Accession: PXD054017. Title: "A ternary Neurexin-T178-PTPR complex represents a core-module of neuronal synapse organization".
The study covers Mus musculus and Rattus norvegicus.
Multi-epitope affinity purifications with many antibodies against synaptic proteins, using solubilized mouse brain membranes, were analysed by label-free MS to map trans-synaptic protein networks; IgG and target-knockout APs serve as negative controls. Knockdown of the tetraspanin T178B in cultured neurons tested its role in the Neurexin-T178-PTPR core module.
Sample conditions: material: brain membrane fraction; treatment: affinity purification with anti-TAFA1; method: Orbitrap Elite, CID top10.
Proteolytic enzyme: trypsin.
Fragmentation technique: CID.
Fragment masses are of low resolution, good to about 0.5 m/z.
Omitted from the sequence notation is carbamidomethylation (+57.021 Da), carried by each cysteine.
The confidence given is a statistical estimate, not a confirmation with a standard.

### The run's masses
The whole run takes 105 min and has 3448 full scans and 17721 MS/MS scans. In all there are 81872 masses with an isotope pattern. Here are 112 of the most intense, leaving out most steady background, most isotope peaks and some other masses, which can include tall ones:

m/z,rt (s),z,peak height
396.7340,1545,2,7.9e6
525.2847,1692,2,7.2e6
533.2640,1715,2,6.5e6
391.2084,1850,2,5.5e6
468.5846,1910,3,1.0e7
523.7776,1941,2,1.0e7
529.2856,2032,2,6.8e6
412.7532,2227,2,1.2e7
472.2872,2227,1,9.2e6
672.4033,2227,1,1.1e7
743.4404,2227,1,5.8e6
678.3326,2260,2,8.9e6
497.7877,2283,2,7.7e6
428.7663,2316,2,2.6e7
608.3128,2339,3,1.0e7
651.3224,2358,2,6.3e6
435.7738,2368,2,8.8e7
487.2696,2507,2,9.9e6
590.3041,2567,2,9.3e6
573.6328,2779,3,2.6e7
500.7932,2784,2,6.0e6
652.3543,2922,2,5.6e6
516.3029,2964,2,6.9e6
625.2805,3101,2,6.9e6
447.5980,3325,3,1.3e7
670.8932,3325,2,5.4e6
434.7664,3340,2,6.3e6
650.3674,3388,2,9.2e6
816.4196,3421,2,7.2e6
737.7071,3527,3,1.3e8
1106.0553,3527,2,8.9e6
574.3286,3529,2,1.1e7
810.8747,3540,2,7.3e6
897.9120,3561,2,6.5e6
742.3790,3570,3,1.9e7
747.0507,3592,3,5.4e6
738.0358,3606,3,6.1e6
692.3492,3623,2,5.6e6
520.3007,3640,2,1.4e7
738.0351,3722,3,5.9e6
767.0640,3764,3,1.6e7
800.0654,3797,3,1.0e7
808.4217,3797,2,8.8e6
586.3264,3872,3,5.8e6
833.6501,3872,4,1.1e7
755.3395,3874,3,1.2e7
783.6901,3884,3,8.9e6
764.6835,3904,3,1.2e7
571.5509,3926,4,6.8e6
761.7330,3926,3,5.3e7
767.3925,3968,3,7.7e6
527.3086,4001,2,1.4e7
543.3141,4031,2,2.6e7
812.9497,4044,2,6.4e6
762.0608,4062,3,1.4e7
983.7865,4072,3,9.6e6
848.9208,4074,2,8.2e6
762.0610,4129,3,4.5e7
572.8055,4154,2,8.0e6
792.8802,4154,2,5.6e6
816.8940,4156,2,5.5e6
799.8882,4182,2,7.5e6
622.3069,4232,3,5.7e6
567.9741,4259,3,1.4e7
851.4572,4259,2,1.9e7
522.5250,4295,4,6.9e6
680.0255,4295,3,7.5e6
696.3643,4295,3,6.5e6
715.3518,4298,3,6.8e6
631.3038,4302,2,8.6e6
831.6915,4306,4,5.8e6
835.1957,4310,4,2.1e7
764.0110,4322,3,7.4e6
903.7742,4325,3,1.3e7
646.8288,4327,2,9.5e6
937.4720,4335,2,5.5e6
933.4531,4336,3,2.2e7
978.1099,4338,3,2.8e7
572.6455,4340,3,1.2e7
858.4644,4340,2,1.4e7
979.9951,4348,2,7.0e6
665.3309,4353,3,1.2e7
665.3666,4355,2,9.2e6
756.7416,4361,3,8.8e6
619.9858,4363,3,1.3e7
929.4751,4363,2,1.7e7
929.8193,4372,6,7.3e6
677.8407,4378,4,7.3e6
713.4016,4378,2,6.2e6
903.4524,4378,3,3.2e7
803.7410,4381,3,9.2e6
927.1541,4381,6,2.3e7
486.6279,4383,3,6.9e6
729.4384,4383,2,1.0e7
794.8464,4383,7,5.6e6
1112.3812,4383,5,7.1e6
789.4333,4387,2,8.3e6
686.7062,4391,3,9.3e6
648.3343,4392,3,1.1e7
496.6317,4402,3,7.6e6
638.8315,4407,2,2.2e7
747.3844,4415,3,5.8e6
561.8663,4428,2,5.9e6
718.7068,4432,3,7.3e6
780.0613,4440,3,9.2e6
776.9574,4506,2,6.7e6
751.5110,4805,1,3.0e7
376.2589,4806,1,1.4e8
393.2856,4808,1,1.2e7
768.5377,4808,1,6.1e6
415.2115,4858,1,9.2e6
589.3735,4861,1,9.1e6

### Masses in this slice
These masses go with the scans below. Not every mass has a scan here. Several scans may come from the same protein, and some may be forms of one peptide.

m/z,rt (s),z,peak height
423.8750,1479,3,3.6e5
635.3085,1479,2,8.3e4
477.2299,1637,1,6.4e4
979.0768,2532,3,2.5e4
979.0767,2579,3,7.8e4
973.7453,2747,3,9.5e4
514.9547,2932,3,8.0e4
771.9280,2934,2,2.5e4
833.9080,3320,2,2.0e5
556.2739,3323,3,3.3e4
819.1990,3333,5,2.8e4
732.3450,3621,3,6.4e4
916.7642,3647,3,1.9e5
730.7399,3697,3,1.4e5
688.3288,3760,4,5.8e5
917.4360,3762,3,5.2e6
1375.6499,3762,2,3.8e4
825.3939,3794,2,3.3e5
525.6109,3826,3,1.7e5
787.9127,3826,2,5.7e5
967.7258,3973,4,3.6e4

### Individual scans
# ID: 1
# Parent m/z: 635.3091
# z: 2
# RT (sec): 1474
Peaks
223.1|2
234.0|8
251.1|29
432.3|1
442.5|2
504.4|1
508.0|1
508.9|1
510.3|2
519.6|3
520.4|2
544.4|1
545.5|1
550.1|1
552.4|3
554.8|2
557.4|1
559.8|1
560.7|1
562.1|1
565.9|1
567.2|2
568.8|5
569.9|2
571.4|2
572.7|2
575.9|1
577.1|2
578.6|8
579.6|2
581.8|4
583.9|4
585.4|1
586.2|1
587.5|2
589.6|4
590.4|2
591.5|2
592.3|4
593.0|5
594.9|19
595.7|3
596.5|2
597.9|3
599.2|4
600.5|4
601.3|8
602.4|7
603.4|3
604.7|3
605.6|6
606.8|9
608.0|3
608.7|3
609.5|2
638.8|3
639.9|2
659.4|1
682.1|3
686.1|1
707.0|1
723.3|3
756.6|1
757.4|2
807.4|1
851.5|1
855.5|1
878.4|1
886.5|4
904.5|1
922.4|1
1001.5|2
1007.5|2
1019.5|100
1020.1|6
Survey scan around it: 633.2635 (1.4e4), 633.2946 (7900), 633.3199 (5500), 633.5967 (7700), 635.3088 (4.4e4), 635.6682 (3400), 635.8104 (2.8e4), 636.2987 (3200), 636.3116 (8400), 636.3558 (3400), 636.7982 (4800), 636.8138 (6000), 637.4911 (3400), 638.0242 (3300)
Possible peptides:
1) LHPAKPYAEED	99%
From: Leucine zipper protein 1 (Luzp1, Q8R4U7)
Peak assignments: 723.3 y6, 1019.5 y9, 510.3 y9^2, 251.1 b2, 223.1 a2

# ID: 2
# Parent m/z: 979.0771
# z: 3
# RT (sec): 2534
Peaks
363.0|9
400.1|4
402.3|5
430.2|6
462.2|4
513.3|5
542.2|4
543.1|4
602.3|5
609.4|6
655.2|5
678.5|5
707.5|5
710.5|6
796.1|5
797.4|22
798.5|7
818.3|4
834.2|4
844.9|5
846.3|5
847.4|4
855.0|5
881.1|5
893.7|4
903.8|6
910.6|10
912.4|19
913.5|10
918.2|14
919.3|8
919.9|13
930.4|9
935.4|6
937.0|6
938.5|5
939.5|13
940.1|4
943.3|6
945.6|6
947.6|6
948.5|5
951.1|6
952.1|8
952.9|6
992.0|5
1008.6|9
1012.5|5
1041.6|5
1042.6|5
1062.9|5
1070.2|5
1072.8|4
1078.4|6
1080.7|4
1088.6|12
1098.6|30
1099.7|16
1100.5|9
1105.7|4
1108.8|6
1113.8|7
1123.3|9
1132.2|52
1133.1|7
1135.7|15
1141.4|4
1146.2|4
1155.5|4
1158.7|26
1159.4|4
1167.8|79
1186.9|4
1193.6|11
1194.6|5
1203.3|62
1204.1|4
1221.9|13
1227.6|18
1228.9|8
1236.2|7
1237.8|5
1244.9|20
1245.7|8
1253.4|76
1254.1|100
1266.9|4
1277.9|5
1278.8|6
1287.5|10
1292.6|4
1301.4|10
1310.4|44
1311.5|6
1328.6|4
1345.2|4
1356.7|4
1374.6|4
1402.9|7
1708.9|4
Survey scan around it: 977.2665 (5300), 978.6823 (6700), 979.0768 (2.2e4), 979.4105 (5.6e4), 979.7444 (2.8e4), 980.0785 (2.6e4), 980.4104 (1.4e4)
Possible peptides:
1) MGGAITAASCNHSSSM[Oxidation]EEGEDSTFVTSR	99%
From: Leucine zipper protein 1 (Luzp1, Q8R4U7)
Peak assignments: 363.0 y3, 462.2 y4, 609.4 y5, 710.5 y6, 797.4 y7, 912.4 y8, 1041.6 y9, 1098.6 y10, 1227.6 y11, 1356.7 y12, 796.1 y14^2, 1008.6 y18^2, 1088.6 y19^2, 1132.2 y20^2, 1167.8 y21^2, 1203.3 y22^2, 1253.4 y23^2, 1310.4 y24^2, 430.2 b5, 602.3 b7, 1708.9 b17, 855.0 b17^2, 1012.5 b20^2, 1287.5 b25^2, 1158.7 y21-H2O^2, 513.3 b6-H2O, 910.6 b18-H2O^2 or y26-H2O^3, 1123.3 y20-H2O^2 or y20-NH3^2, 1228.9 b24-H2O^2 or b24-NH3^2, 1244.9 y23-H2O^2 or y23-NH3^2, 1301.4 y24-H2O^2 or y24-NH3^2, 798.5 y7 M+1, 913.5 y8 M+1, 1099.7 y10 M+1

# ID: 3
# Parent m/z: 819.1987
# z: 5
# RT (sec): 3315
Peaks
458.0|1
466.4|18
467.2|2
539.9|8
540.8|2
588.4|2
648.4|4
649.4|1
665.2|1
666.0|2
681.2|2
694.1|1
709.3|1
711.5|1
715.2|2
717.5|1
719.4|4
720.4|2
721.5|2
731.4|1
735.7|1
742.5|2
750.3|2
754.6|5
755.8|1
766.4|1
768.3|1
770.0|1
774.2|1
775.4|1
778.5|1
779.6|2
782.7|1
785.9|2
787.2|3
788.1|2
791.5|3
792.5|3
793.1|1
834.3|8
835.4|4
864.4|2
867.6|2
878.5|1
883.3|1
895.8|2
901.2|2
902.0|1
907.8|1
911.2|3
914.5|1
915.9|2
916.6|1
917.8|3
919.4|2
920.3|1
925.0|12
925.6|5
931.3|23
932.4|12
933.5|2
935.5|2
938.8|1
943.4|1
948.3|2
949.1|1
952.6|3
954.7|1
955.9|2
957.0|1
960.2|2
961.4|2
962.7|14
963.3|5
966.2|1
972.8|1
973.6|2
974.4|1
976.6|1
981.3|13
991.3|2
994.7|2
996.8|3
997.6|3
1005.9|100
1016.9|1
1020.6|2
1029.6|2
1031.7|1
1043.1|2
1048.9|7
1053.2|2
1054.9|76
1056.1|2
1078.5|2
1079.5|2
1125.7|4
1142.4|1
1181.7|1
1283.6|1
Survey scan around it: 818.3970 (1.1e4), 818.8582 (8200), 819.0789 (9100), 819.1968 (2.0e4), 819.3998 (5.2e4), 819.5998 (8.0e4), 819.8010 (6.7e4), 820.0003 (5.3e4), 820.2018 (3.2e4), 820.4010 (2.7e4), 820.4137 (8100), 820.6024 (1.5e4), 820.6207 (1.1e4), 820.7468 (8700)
Possible peptides:
1) TALFENDKNAAIENDSVKPTRPSSN[Deamidated]AIEFPDANCAGVK	45%
2) TALFENDKNAAIEN[Deamidated]DSVKPTRPSSNAIEFPDANCAGVK	15%
3) TALFENDKN[Deamidated]AAIENDSVKPTRPSSNAIEFPDANCAGVK	5%
4) TALFENDKNAAIENDSVKPTRPSSNAIEFPDAN[Deamidated]CAGVK	5%
The site of the modification is ambiguous.
From: Leucine zipper protein 1 (Luzp1, Q8R4U7), if the peptide is right
Peak assignments, assuming the first: 648.4 y6, 719.4 y7, 834.3 y8, 931.3 y9, 466.4 y9^2, 1078.5 y10, 539.9 y10^2, 791.5 b7, 919.4 b8, 981.3 b18^2, 925.0 b26^3, 962.7 b27^3, 1005.9 b28^3, 1054.9 b29^3, 649.4 y6 M+1, 720.4 y7 M+1, 835.4 y8 M+1, 920.3 b8 M+1, 932.4 y9 M+1, 1079.5 y10 M+1

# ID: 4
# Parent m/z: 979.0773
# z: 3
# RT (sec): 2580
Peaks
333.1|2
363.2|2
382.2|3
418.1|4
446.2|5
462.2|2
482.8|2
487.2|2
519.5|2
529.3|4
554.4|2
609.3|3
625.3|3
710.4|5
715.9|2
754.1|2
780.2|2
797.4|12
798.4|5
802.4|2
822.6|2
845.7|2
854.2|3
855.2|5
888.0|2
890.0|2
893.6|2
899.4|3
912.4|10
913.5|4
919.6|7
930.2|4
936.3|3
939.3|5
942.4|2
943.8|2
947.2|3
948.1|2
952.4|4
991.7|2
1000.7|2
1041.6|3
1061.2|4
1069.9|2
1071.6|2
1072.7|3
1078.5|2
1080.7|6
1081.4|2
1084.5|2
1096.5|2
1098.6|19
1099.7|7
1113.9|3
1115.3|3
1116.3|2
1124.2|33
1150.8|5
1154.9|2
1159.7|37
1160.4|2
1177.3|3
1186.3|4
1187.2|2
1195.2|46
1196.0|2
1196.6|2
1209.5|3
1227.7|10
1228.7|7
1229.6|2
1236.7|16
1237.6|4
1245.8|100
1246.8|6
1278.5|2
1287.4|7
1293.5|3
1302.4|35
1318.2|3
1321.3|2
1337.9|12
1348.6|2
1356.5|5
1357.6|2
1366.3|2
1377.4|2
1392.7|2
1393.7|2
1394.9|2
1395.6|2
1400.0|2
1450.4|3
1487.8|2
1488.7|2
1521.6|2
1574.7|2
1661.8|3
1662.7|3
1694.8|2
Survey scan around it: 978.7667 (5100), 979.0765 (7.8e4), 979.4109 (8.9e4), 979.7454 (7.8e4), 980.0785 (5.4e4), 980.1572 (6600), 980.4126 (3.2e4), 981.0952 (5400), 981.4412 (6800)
Same precursor as scan 2. A modification may sit on another residue here, which would move the fragments between the two sites. Recurring here: scan 2's y5, y6, y7, y8, y9, y10, y11 and y12.
Possible peptides:
1) M[Oxidation]GGAITAASCNHSSSMEEGEDSTFVTSR	99%
From: Leucine zipper protein 1 (Luzp1, Q8R4U7)
Peak assignments: 363.2 y3, 462.2 y4, 609.3 y5, 710.4 y6, 797.4 y7, 912.4 y8, 1041.6 y9, 1098.6 y10, 1227.7 y11, 1356.5 y12, 1487.8 y13, 1574.7 y14, 1661.8 y15, 1124.2 y20^2, 1159.7 y21^2, 1195.2 y22^2, 1245.8 y23^2, 1302.4 y24^2, 1366.3 y26^2, 333.1 b4, 446.2 b5, 936.3 b10, 1236.7 y23-H2O^2, 529.3 b6-H2O, 1337.9 y25^2 or b26^2, 798.4 y7 M+1, 913.5 y8 M+1, 1099.7 y10 M+1, 1228.7 y11 M+1, 1357.6 y12 M+1, 1488.7 y13 M+1, 1662.7 y15 M+1

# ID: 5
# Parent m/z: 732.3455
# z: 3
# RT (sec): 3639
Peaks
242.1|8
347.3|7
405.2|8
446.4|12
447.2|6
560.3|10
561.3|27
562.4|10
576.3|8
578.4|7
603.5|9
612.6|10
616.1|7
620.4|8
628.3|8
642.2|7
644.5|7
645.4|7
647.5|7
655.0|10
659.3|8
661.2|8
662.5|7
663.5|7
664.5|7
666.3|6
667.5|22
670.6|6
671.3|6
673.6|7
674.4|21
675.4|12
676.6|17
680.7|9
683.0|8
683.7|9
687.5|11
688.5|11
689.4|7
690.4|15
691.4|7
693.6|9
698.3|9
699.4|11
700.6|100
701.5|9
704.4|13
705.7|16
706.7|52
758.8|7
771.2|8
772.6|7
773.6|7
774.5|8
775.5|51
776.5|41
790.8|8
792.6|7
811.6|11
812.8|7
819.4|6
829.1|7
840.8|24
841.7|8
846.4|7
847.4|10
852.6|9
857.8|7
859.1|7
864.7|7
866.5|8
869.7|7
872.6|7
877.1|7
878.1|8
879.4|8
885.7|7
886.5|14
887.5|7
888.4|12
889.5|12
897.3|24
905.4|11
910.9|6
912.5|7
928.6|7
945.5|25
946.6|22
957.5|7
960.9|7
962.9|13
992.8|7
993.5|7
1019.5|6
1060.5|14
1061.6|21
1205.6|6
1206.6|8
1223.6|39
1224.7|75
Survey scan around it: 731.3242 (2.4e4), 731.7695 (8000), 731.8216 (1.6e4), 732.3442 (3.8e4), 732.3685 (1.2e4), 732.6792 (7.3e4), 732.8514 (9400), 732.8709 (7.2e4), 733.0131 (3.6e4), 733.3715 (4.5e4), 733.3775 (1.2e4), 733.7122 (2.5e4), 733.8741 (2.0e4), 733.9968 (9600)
Possible peptides: unassigned

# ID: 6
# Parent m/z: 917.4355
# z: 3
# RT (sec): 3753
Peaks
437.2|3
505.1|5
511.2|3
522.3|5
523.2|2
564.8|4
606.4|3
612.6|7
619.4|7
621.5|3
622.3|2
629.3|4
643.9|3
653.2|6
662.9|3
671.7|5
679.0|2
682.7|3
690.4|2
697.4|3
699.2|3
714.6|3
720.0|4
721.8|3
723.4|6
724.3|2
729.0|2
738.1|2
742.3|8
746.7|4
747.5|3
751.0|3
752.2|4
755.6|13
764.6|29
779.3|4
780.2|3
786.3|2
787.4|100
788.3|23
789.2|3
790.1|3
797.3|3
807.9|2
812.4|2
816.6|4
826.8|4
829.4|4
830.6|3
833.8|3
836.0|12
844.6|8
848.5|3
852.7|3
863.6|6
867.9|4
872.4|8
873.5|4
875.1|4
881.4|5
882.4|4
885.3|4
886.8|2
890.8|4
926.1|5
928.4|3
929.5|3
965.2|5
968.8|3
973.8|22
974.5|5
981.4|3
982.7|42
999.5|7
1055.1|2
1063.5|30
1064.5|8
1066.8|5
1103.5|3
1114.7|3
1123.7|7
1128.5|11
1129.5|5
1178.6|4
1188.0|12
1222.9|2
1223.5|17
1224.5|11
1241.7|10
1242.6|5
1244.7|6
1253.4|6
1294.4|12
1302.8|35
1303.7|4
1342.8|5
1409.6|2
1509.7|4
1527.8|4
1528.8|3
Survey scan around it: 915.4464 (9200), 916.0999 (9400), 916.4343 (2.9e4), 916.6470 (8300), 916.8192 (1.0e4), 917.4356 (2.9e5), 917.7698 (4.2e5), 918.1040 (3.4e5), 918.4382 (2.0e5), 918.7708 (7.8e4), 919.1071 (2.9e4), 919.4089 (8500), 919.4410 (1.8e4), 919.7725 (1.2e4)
Possible peptides:
1) AYHEQLSVAEITNACFEPANQMVK	99%
From: Tubulin alpha-1A chain (Tuba1a, P68369) (or a close relative)
Peak assignments: 619.4 y5, 690.4 y6, 787.4 y7, 1063.5 y9, 1223.5 y10, 629.3 b5, 742.3 b6, 829.4 b7, 928.4 b8, 999.5 b9, 1128.5 b10, 1241.7 b11, 1527.8 b14, 764.6 b14^2, 844.6 b15^2, 982.7 b17^2, 1188.0 b21^2, 1302.8 b23^2, 755.6 y13^2 or b14-H2O^2, 973.8 b17-H2O^2 or b17-NH3^2, 788.3 y7 M+1, 1064.5 y9 M+1, 1129.5 b10 M+1, 1242.6 b11 M+1, 1528.8 b14 M+1

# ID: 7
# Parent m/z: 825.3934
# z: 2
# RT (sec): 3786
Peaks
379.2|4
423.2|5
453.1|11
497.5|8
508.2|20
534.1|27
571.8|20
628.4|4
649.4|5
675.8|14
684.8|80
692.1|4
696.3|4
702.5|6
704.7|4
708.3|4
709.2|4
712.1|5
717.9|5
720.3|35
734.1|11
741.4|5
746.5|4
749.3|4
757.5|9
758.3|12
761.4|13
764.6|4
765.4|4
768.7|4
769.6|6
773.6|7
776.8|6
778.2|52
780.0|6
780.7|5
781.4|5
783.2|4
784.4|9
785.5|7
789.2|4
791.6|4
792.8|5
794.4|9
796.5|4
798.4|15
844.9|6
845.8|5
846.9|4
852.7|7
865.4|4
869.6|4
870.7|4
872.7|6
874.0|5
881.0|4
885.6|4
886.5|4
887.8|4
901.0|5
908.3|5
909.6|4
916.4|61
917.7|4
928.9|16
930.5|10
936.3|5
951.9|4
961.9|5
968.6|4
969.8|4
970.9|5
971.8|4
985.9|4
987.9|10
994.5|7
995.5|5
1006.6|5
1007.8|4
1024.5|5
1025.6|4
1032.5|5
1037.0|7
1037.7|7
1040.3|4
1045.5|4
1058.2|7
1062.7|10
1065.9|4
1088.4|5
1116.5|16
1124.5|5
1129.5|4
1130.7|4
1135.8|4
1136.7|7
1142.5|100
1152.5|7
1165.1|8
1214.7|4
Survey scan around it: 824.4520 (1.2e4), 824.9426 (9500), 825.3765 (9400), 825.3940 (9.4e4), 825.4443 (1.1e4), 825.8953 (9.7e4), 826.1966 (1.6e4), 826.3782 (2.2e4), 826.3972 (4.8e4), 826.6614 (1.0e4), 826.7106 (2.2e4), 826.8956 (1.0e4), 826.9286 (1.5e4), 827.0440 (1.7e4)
Possible peptides:
1) [Gln->pyro-Glu]-QGLPEPEPVWTEER	99%
From: Leucine zipper protein 1 (Luzp1, Q8R4U7)
Peak assignments: 534.1 y4, 720.3 y5, 916.4 y7, 1045.5 y8, 1142.5 y9, 571.8 y9^2, 684.8 y11^2, 379.2 b4, 508.2 b5, 930.5 b9, 1116.5 b10, 1124.5 y9-H2O, 675.8 y11-H2O^2

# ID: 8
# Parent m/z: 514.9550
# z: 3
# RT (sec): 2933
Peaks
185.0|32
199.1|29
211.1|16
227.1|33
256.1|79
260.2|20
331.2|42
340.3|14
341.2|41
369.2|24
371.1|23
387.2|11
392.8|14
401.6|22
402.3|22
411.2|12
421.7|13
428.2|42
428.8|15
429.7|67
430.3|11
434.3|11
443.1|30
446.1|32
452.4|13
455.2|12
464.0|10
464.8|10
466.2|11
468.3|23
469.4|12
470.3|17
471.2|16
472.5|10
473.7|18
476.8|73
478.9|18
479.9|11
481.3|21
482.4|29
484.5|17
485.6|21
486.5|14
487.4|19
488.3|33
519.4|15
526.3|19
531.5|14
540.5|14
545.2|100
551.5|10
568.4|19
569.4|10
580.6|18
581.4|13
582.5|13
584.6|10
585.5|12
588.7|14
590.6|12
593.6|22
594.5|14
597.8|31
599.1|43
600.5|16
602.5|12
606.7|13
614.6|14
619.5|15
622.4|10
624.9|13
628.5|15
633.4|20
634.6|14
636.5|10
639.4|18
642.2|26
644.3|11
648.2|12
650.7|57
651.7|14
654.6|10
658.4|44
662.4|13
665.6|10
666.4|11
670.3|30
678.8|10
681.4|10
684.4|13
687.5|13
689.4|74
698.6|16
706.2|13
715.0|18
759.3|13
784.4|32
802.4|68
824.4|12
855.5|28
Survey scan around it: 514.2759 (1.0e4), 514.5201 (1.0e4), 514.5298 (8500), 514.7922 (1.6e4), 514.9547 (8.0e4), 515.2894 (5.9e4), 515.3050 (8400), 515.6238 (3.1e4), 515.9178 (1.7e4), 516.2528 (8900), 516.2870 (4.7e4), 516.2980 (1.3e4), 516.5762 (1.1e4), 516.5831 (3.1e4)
Possible peptides:
1) KLNDQANTLVDLAK	99%
From: Small conductance calcium-activated potassium channel protein 2 (Kcnn2, P58390)
Peak assignments: 331.2 y3, 446.1 y4, 545.2 y5, 658.4 y6, 670.3 b6, 784.4 b7, 392.8 b7^2, 597.8 b11-H2O^2

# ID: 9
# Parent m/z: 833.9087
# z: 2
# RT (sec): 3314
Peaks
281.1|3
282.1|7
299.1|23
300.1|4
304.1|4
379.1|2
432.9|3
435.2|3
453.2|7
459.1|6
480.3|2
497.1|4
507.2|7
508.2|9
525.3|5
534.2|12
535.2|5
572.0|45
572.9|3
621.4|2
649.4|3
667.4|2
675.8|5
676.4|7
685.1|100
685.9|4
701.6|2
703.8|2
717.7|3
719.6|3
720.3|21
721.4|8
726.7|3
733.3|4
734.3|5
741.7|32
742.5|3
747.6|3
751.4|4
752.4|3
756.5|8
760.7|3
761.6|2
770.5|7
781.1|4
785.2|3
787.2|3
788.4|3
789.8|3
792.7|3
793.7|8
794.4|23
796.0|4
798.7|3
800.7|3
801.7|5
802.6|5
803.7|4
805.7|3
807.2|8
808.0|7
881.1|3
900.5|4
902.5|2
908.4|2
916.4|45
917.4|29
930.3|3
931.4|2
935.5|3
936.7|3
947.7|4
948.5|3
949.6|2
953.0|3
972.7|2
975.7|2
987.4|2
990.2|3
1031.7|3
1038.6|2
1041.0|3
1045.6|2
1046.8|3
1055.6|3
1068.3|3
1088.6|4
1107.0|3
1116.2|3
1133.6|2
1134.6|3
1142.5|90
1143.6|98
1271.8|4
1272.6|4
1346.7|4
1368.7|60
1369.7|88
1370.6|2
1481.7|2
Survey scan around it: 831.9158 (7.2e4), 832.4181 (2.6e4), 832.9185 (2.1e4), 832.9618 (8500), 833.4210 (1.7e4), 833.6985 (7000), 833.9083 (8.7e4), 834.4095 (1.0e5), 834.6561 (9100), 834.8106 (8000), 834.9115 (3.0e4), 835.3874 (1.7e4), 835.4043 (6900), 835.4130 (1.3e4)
Against scan 7, this peptide measures about 17.03 Da heavier. Recurring here: scan 7's y4, y5, y7, y8, y9, y9^2 and y11^2. Moved by the same mass: that scan's b5 to 525.3, b10 to 1133.6.
Possible peptides:
1) QGLPEPEPVWTEER	99%
From: Leucine zipper protein 1 (Luzp1, Q8R4U7)
Peak assignments: 304.1 y2, 534.2 y4, 720.3 y5, 916.4 y7, 1045.6 y8, 1142.5 y9, 572.0 y9^2, 1368.7 y11, 685.1 y11^2, 1481.7 y12, 741.7 y12^2, 299.1 b3, 525.3 b5, 751.4 b7, 1133.6 b10, 281.1 b3-H2O, 282.1 b3-NH3, 507.2 b5-H2O, 508.2 b5-NH3, 733.3 b7-H2O, 734.3 b7-NH3, 1346.7 b12-NH3, 535.2 y4 M+1, 721.4 y5 M+1, 917.4 y7 M+1

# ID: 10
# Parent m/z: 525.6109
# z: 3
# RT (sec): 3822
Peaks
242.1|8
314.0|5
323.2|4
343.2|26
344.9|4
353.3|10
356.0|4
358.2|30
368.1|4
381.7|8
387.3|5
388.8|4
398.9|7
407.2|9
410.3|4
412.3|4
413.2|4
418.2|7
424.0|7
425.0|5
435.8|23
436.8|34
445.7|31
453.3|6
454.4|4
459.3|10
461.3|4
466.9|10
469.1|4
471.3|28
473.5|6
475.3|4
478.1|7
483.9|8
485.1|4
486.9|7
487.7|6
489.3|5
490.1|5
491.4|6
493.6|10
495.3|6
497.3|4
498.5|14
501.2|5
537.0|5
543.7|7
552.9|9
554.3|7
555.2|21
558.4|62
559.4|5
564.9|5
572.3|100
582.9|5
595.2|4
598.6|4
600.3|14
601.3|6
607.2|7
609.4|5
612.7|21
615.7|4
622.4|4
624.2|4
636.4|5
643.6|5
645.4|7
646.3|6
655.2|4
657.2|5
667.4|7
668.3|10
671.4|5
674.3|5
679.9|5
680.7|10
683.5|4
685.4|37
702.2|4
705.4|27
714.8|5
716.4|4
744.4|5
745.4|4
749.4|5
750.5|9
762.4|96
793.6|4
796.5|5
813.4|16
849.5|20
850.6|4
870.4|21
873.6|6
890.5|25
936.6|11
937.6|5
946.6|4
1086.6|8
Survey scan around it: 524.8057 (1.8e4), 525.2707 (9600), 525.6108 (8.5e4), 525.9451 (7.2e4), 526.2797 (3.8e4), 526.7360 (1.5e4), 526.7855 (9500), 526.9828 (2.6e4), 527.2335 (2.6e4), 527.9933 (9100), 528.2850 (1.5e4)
Possible peptides:
1) SQENILQGFSLPNK	99%
From: Leucine zipper protein 1 (Luzp1, Q8R4U7)
Peak assignments: 358.2 y3, 471.3 y4, 558.4 y5, 705.4 y6, 353.3 y6^2, 762.4 y7, 381.7 y7^2, 890.5 y8, 445.7 y8^2, 680.7 y12^2, 572.3 b5, 685.4 b6, 343.2 b6^2, 813.4 b7, 407.2 b7^2, 870.4 b8, 435.8 b8^2, 552.9 b10^2, 436.8 y8-H2O^2, 554.3 b5-H2O, 555.2 b5-NH3, 668.3 b6-NH3, 600.3 b11-H2O^2, 559.4 y5 M+1

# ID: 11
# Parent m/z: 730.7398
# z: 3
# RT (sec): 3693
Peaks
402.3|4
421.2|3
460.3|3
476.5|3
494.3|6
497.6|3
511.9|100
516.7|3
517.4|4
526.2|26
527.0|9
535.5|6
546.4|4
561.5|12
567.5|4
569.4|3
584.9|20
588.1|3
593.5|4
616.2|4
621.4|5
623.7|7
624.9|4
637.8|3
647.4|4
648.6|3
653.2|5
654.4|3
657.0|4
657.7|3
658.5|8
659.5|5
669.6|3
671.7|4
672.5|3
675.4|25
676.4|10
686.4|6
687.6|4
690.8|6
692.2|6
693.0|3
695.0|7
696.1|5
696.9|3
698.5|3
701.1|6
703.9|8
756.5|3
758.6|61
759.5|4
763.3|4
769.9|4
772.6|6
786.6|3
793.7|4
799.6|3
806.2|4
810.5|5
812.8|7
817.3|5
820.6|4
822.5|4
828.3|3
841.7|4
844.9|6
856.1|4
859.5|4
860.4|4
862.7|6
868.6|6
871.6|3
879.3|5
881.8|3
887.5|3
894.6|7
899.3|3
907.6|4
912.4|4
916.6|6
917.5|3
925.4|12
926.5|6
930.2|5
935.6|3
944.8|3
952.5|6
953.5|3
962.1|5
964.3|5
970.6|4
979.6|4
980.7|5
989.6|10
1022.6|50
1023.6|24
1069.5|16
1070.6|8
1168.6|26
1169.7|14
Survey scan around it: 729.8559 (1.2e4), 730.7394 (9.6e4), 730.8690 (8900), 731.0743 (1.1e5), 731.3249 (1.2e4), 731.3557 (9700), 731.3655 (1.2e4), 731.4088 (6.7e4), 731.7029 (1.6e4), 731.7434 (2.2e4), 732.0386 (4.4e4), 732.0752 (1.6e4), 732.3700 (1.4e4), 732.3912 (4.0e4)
Possible peptides:
1) VGINYQPPTVVPGGD[Dehydrated]LAKVQR	80%
From: Tubulin alpha-1A chain (Tuba1a, P68369) (or a close relative), if the peptide is right
Peak assignments: 402.3 y3, 868.6 y8, 925.4 y9, 1022.6 y10, 511.9 y10^2, 561.5 y11^2, 758.6 y15^2, 675.4 b6, 970.6 b9, 1069.5 b10, 1168.6 b11, 584.9 b11^2, 526.2 b10-H2O^2, 676.4 b6 M+1, 926.5 y9 M+1, 1023.6 y10 M+1, 1070.6 b10 M+1, 1169.7 b11 M+1

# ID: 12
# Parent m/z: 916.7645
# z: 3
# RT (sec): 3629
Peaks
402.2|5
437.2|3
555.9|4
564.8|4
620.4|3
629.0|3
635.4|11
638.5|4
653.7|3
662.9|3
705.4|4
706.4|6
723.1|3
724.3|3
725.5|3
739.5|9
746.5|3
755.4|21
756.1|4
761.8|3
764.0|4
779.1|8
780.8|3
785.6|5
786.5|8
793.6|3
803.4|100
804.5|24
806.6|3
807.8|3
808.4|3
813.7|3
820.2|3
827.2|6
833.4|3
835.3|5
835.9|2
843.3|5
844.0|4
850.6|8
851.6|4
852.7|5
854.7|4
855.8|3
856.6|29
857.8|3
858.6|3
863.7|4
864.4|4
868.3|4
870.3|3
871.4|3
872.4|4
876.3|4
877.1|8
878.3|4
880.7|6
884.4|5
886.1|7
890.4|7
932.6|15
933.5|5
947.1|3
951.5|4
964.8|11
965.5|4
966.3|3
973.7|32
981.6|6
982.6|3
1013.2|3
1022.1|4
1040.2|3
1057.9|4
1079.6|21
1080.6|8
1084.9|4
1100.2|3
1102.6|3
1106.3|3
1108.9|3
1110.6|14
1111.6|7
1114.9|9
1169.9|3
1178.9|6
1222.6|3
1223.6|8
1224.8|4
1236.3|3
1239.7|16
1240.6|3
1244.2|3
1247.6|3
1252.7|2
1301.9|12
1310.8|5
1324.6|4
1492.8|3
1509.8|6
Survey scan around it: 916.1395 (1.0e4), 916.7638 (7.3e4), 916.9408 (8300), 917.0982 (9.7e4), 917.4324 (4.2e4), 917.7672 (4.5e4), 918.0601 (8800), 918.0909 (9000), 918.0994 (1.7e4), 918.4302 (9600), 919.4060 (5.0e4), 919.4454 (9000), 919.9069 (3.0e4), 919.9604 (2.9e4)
Possible peptides:
1) AYHE[Dehydrated]QLSVAEITNACFEPANQM[Oxidation]VK	50%
2) AYHEQLS[Dehydrated]VAEITNACFEPANQM[Oxidation]VK	30%
The site of the modification is ambiguous.
From: Tubulin alpha-1A chain (Tuba1a, P68369) (or a close relative), if the peptide is right
Peak assignments, assuming the first: 635.4 y5, 803.4 y7, 932.6 y8, 1079.6 y9, 1239.7 y10, 884.4 y15^2, 724.3 b6, 981.6 b9, 1110.6 b10, 1223.6 b11, 1324.6 b12, 662.9 b12^2, 1509.8 b14, 755.4 b14^2, 973.7 b17^2, 1022.1 b18^2, 1114.9 b20^2, 1301.9 b23^2, 786.5 y7-NH3, 1222.6 y10-NH3, 964.8 b17-H2O^2, 804.5 y7 M+1, 933.5 y8 M+1, 982.6 b9 M+1, 1080.6 y9 M+1, 1111.6 b10 M+1, 1224.8 b11 M+1, 1240.6 y10 M+1

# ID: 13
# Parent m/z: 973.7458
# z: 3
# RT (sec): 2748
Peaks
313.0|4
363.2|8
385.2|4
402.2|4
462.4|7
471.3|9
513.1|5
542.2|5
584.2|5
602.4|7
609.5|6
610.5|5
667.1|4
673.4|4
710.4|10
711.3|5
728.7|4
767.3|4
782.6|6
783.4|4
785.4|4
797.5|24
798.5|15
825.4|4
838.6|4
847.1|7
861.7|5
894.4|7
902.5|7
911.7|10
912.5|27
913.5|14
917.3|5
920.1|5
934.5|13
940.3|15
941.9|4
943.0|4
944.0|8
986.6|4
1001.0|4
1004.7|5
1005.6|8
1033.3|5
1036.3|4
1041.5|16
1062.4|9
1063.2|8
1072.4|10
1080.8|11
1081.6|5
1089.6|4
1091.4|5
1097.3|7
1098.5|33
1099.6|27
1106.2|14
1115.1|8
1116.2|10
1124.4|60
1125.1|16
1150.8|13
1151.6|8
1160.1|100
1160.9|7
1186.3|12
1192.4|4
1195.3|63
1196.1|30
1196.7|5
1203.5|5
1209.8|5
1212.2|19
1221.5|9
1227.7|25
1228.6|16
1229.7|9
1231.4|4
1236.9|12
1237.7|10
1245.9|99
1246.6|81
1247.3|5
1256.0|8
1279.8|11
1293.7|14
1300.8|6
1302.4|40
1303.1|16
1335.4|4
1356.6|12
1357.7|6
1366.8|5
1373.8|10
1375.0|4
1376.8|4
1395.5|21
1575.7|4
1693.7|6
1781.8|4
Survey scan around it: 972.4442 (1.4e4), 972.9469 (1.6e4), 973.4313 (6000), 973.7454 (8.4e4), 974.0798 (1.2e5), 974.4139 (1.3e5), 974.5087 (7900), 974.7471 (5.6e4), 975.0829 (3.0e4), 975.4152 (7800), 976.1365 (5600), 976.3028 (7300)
Relative to scan 2, this peptide measures about 15.99 Da lighter. Shared peaks include scan 2's y5, y6, y7, y8, y9, y10, y11 and y12. Shifted by that mass, divided by the ion's charge: scan 2's b17^2 to 847.1, b20^2 to 1004.7, y19^2 to 1080.8, y20^2 to 1124.4, y22^2 to 1195.3.
Possible peptides:
1) MGGAITAASCNHSSSMEEGEDSTFVTSR	99%
From: Leucine zipper protein 1 (Luzp1, Q8R4U7)
Peak assignments: 363.2 y3, 462.4 y4, 609.5 y5, 710.4 y6, 797.5 y7, 912.5 y8, 1041.5 y9, 1098.5 y10, 1227.7 y11, 1356.6 y12, 1080.8 y19^2, 1124.4 y20^2, 1195.3 y22^2, 1245.9 y23^2, 1302.4 y24^2, 602.4 b7, 782.6 b16^2, 847.1 b17^2, 940.3 b19^2, 1004.7 b20^2, 894.4 y8-H2O, 934.5 y17-H2O^2, 1150.8 y21-H2O^2, 1186.3 y22-H2O^2, 402.2 a5, 711.3 y6 M+1, 798.5 y7 M+1, 913.5 y8 M+1, 1099.6 y10 M+1, 1228.6 y11 M+1, 1357.7 y12 M+1

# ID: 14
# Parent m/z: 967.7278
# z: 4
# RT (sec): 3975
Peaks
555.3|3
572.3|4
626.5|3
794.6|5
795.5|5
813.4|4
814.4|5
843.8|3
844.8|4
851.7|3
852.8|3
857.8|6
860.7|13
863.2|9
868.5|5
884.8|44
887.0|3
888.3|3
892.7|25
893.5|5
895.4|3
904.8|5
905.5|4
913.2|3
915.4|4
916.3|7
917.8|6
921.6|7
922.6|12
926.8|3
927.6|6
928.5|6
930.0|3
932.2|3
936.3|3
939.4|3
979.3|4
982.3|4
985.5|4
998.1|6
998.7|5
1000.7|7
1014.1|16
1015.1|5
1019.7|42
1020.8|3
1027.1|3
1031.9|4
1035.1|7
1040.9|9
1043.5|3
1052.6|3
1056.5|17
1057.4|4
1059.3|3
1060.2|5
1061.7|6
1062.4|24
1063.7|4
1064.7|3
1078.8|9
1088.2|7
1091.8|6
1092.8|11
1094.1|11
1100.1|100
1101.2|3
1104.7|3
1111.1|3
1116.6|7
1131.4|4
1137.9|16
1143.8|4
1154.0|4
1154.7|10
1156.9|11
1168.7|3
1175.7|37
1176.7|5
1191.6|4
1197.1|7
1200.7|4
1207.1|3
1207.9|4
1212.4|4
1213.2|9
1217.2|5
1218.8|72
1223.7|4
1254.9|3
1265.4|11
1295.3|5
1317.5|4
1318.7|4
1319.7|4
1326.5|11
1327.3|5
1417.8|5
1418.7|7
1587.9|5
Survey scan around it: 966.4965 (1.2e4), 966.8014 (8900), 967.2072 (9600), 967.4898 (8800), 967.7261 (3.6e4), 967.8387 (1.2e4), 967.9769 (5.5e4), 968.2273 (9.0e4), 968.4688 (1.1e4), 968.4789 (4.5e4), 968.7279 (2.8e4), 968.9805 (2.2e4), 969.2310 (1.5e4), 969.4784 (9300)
Possible peptides:
1) SQENILQGFSLPNKEGVDQPVAVVM[Oxidation]EDSSQHEALR	98%
From: Leucine zipper protein 1 (Luzp1, Q8R4U7)
Peak assignments: 1318.7 y11, 892.7 y16^2, 1014.1 y18^2, 1156.9 y21^2, 1326.5 y24^2, 884.8 y24^3, 1175.7 y32^3, 572.3 b5, 813.4 b7, 1319.7 y11 M+1

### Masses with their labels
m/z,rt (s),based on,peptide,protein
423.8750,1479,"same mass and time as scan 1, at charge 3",LHPAKPYAEED,Luzp1
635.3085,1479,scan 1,LHPAKPYAEED,Luzp1
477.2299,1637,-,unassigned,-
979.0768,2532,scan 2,MGGAITAASCNHSSSM[Oxidation]EEGEDSTFVTSR,Luzp1
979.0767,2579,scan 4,M[Oxidation]GGAITAASCNHSSSMEEGEDSTFVTSR,Luzp1
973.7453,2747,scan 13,MGGAITAASCNHSSSMEEGEDSTFVTSR,Luzp1
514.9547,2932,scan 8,KLNDQANTLVDLAK,Kcnn2
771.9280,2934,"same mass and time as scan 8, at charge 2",KLNDQANTLVDLAK,Kcnn2
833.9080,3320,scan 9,QGLPEPEPVWTEER,Luzp1
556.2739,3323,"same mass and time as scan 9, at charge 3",QGLPEPEPVWTEER,Luzp1
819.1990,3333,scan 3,TALFENDKNAAIENDSVKPTRPSSN[Deamidated]AIEFPDANCAGVK (only a guess),"Luzp1, if the peptide is right"
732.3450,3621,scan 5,unassigned,-
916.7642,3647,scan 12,AYHE[Dehydrated]QLSVAEITNACFEPANQM[Oxidation]VK (uncertain),"Tuba1a (or a close relative), if the peptide is right"
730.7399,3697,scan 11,VGINYQPPTVVPGGD[Dehydrated]LAKVQR (uncertain),"Tuba1a (or a close relative), if the peptide is right"
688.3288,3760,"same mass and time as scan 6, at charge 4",AYHEQLSVAEITNACFEPANQMVK,Tuba1a (or a close relative)
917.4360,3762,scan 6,AYHEQLSVAEITNACFEPANQMVK,Tuba1a (or a close relative)
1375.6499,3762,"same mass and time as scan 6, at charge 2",AYHEQLSVAEITNACFEPANQMVK,Tuba1a (or a close relative)
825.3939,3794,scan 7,[Gln->pyro-Glu]-QGLPEPEPVWTEER,Luzp1
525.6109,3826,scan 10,SQENILQGFSLPNK,Luzp1
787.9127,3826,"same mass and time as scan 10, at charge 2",SQENILQGFSLPNK,Luzp1
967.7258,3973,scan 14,SQENILQGFSLPNKEGVDQPVAVVM[Oxidation]EDSSQHEALR,Luzp1

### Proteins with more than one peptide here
- Scans 1, 2, 4, 7, 9, 10, 13 and 14: 5 peptides of Leucine zipper protein 1 (Luzp1, Q8R4U7). These scans cover residues 612-646, 1002-1029 and 1044-1068 of its 1068 residues. Scan 3 may belong here too.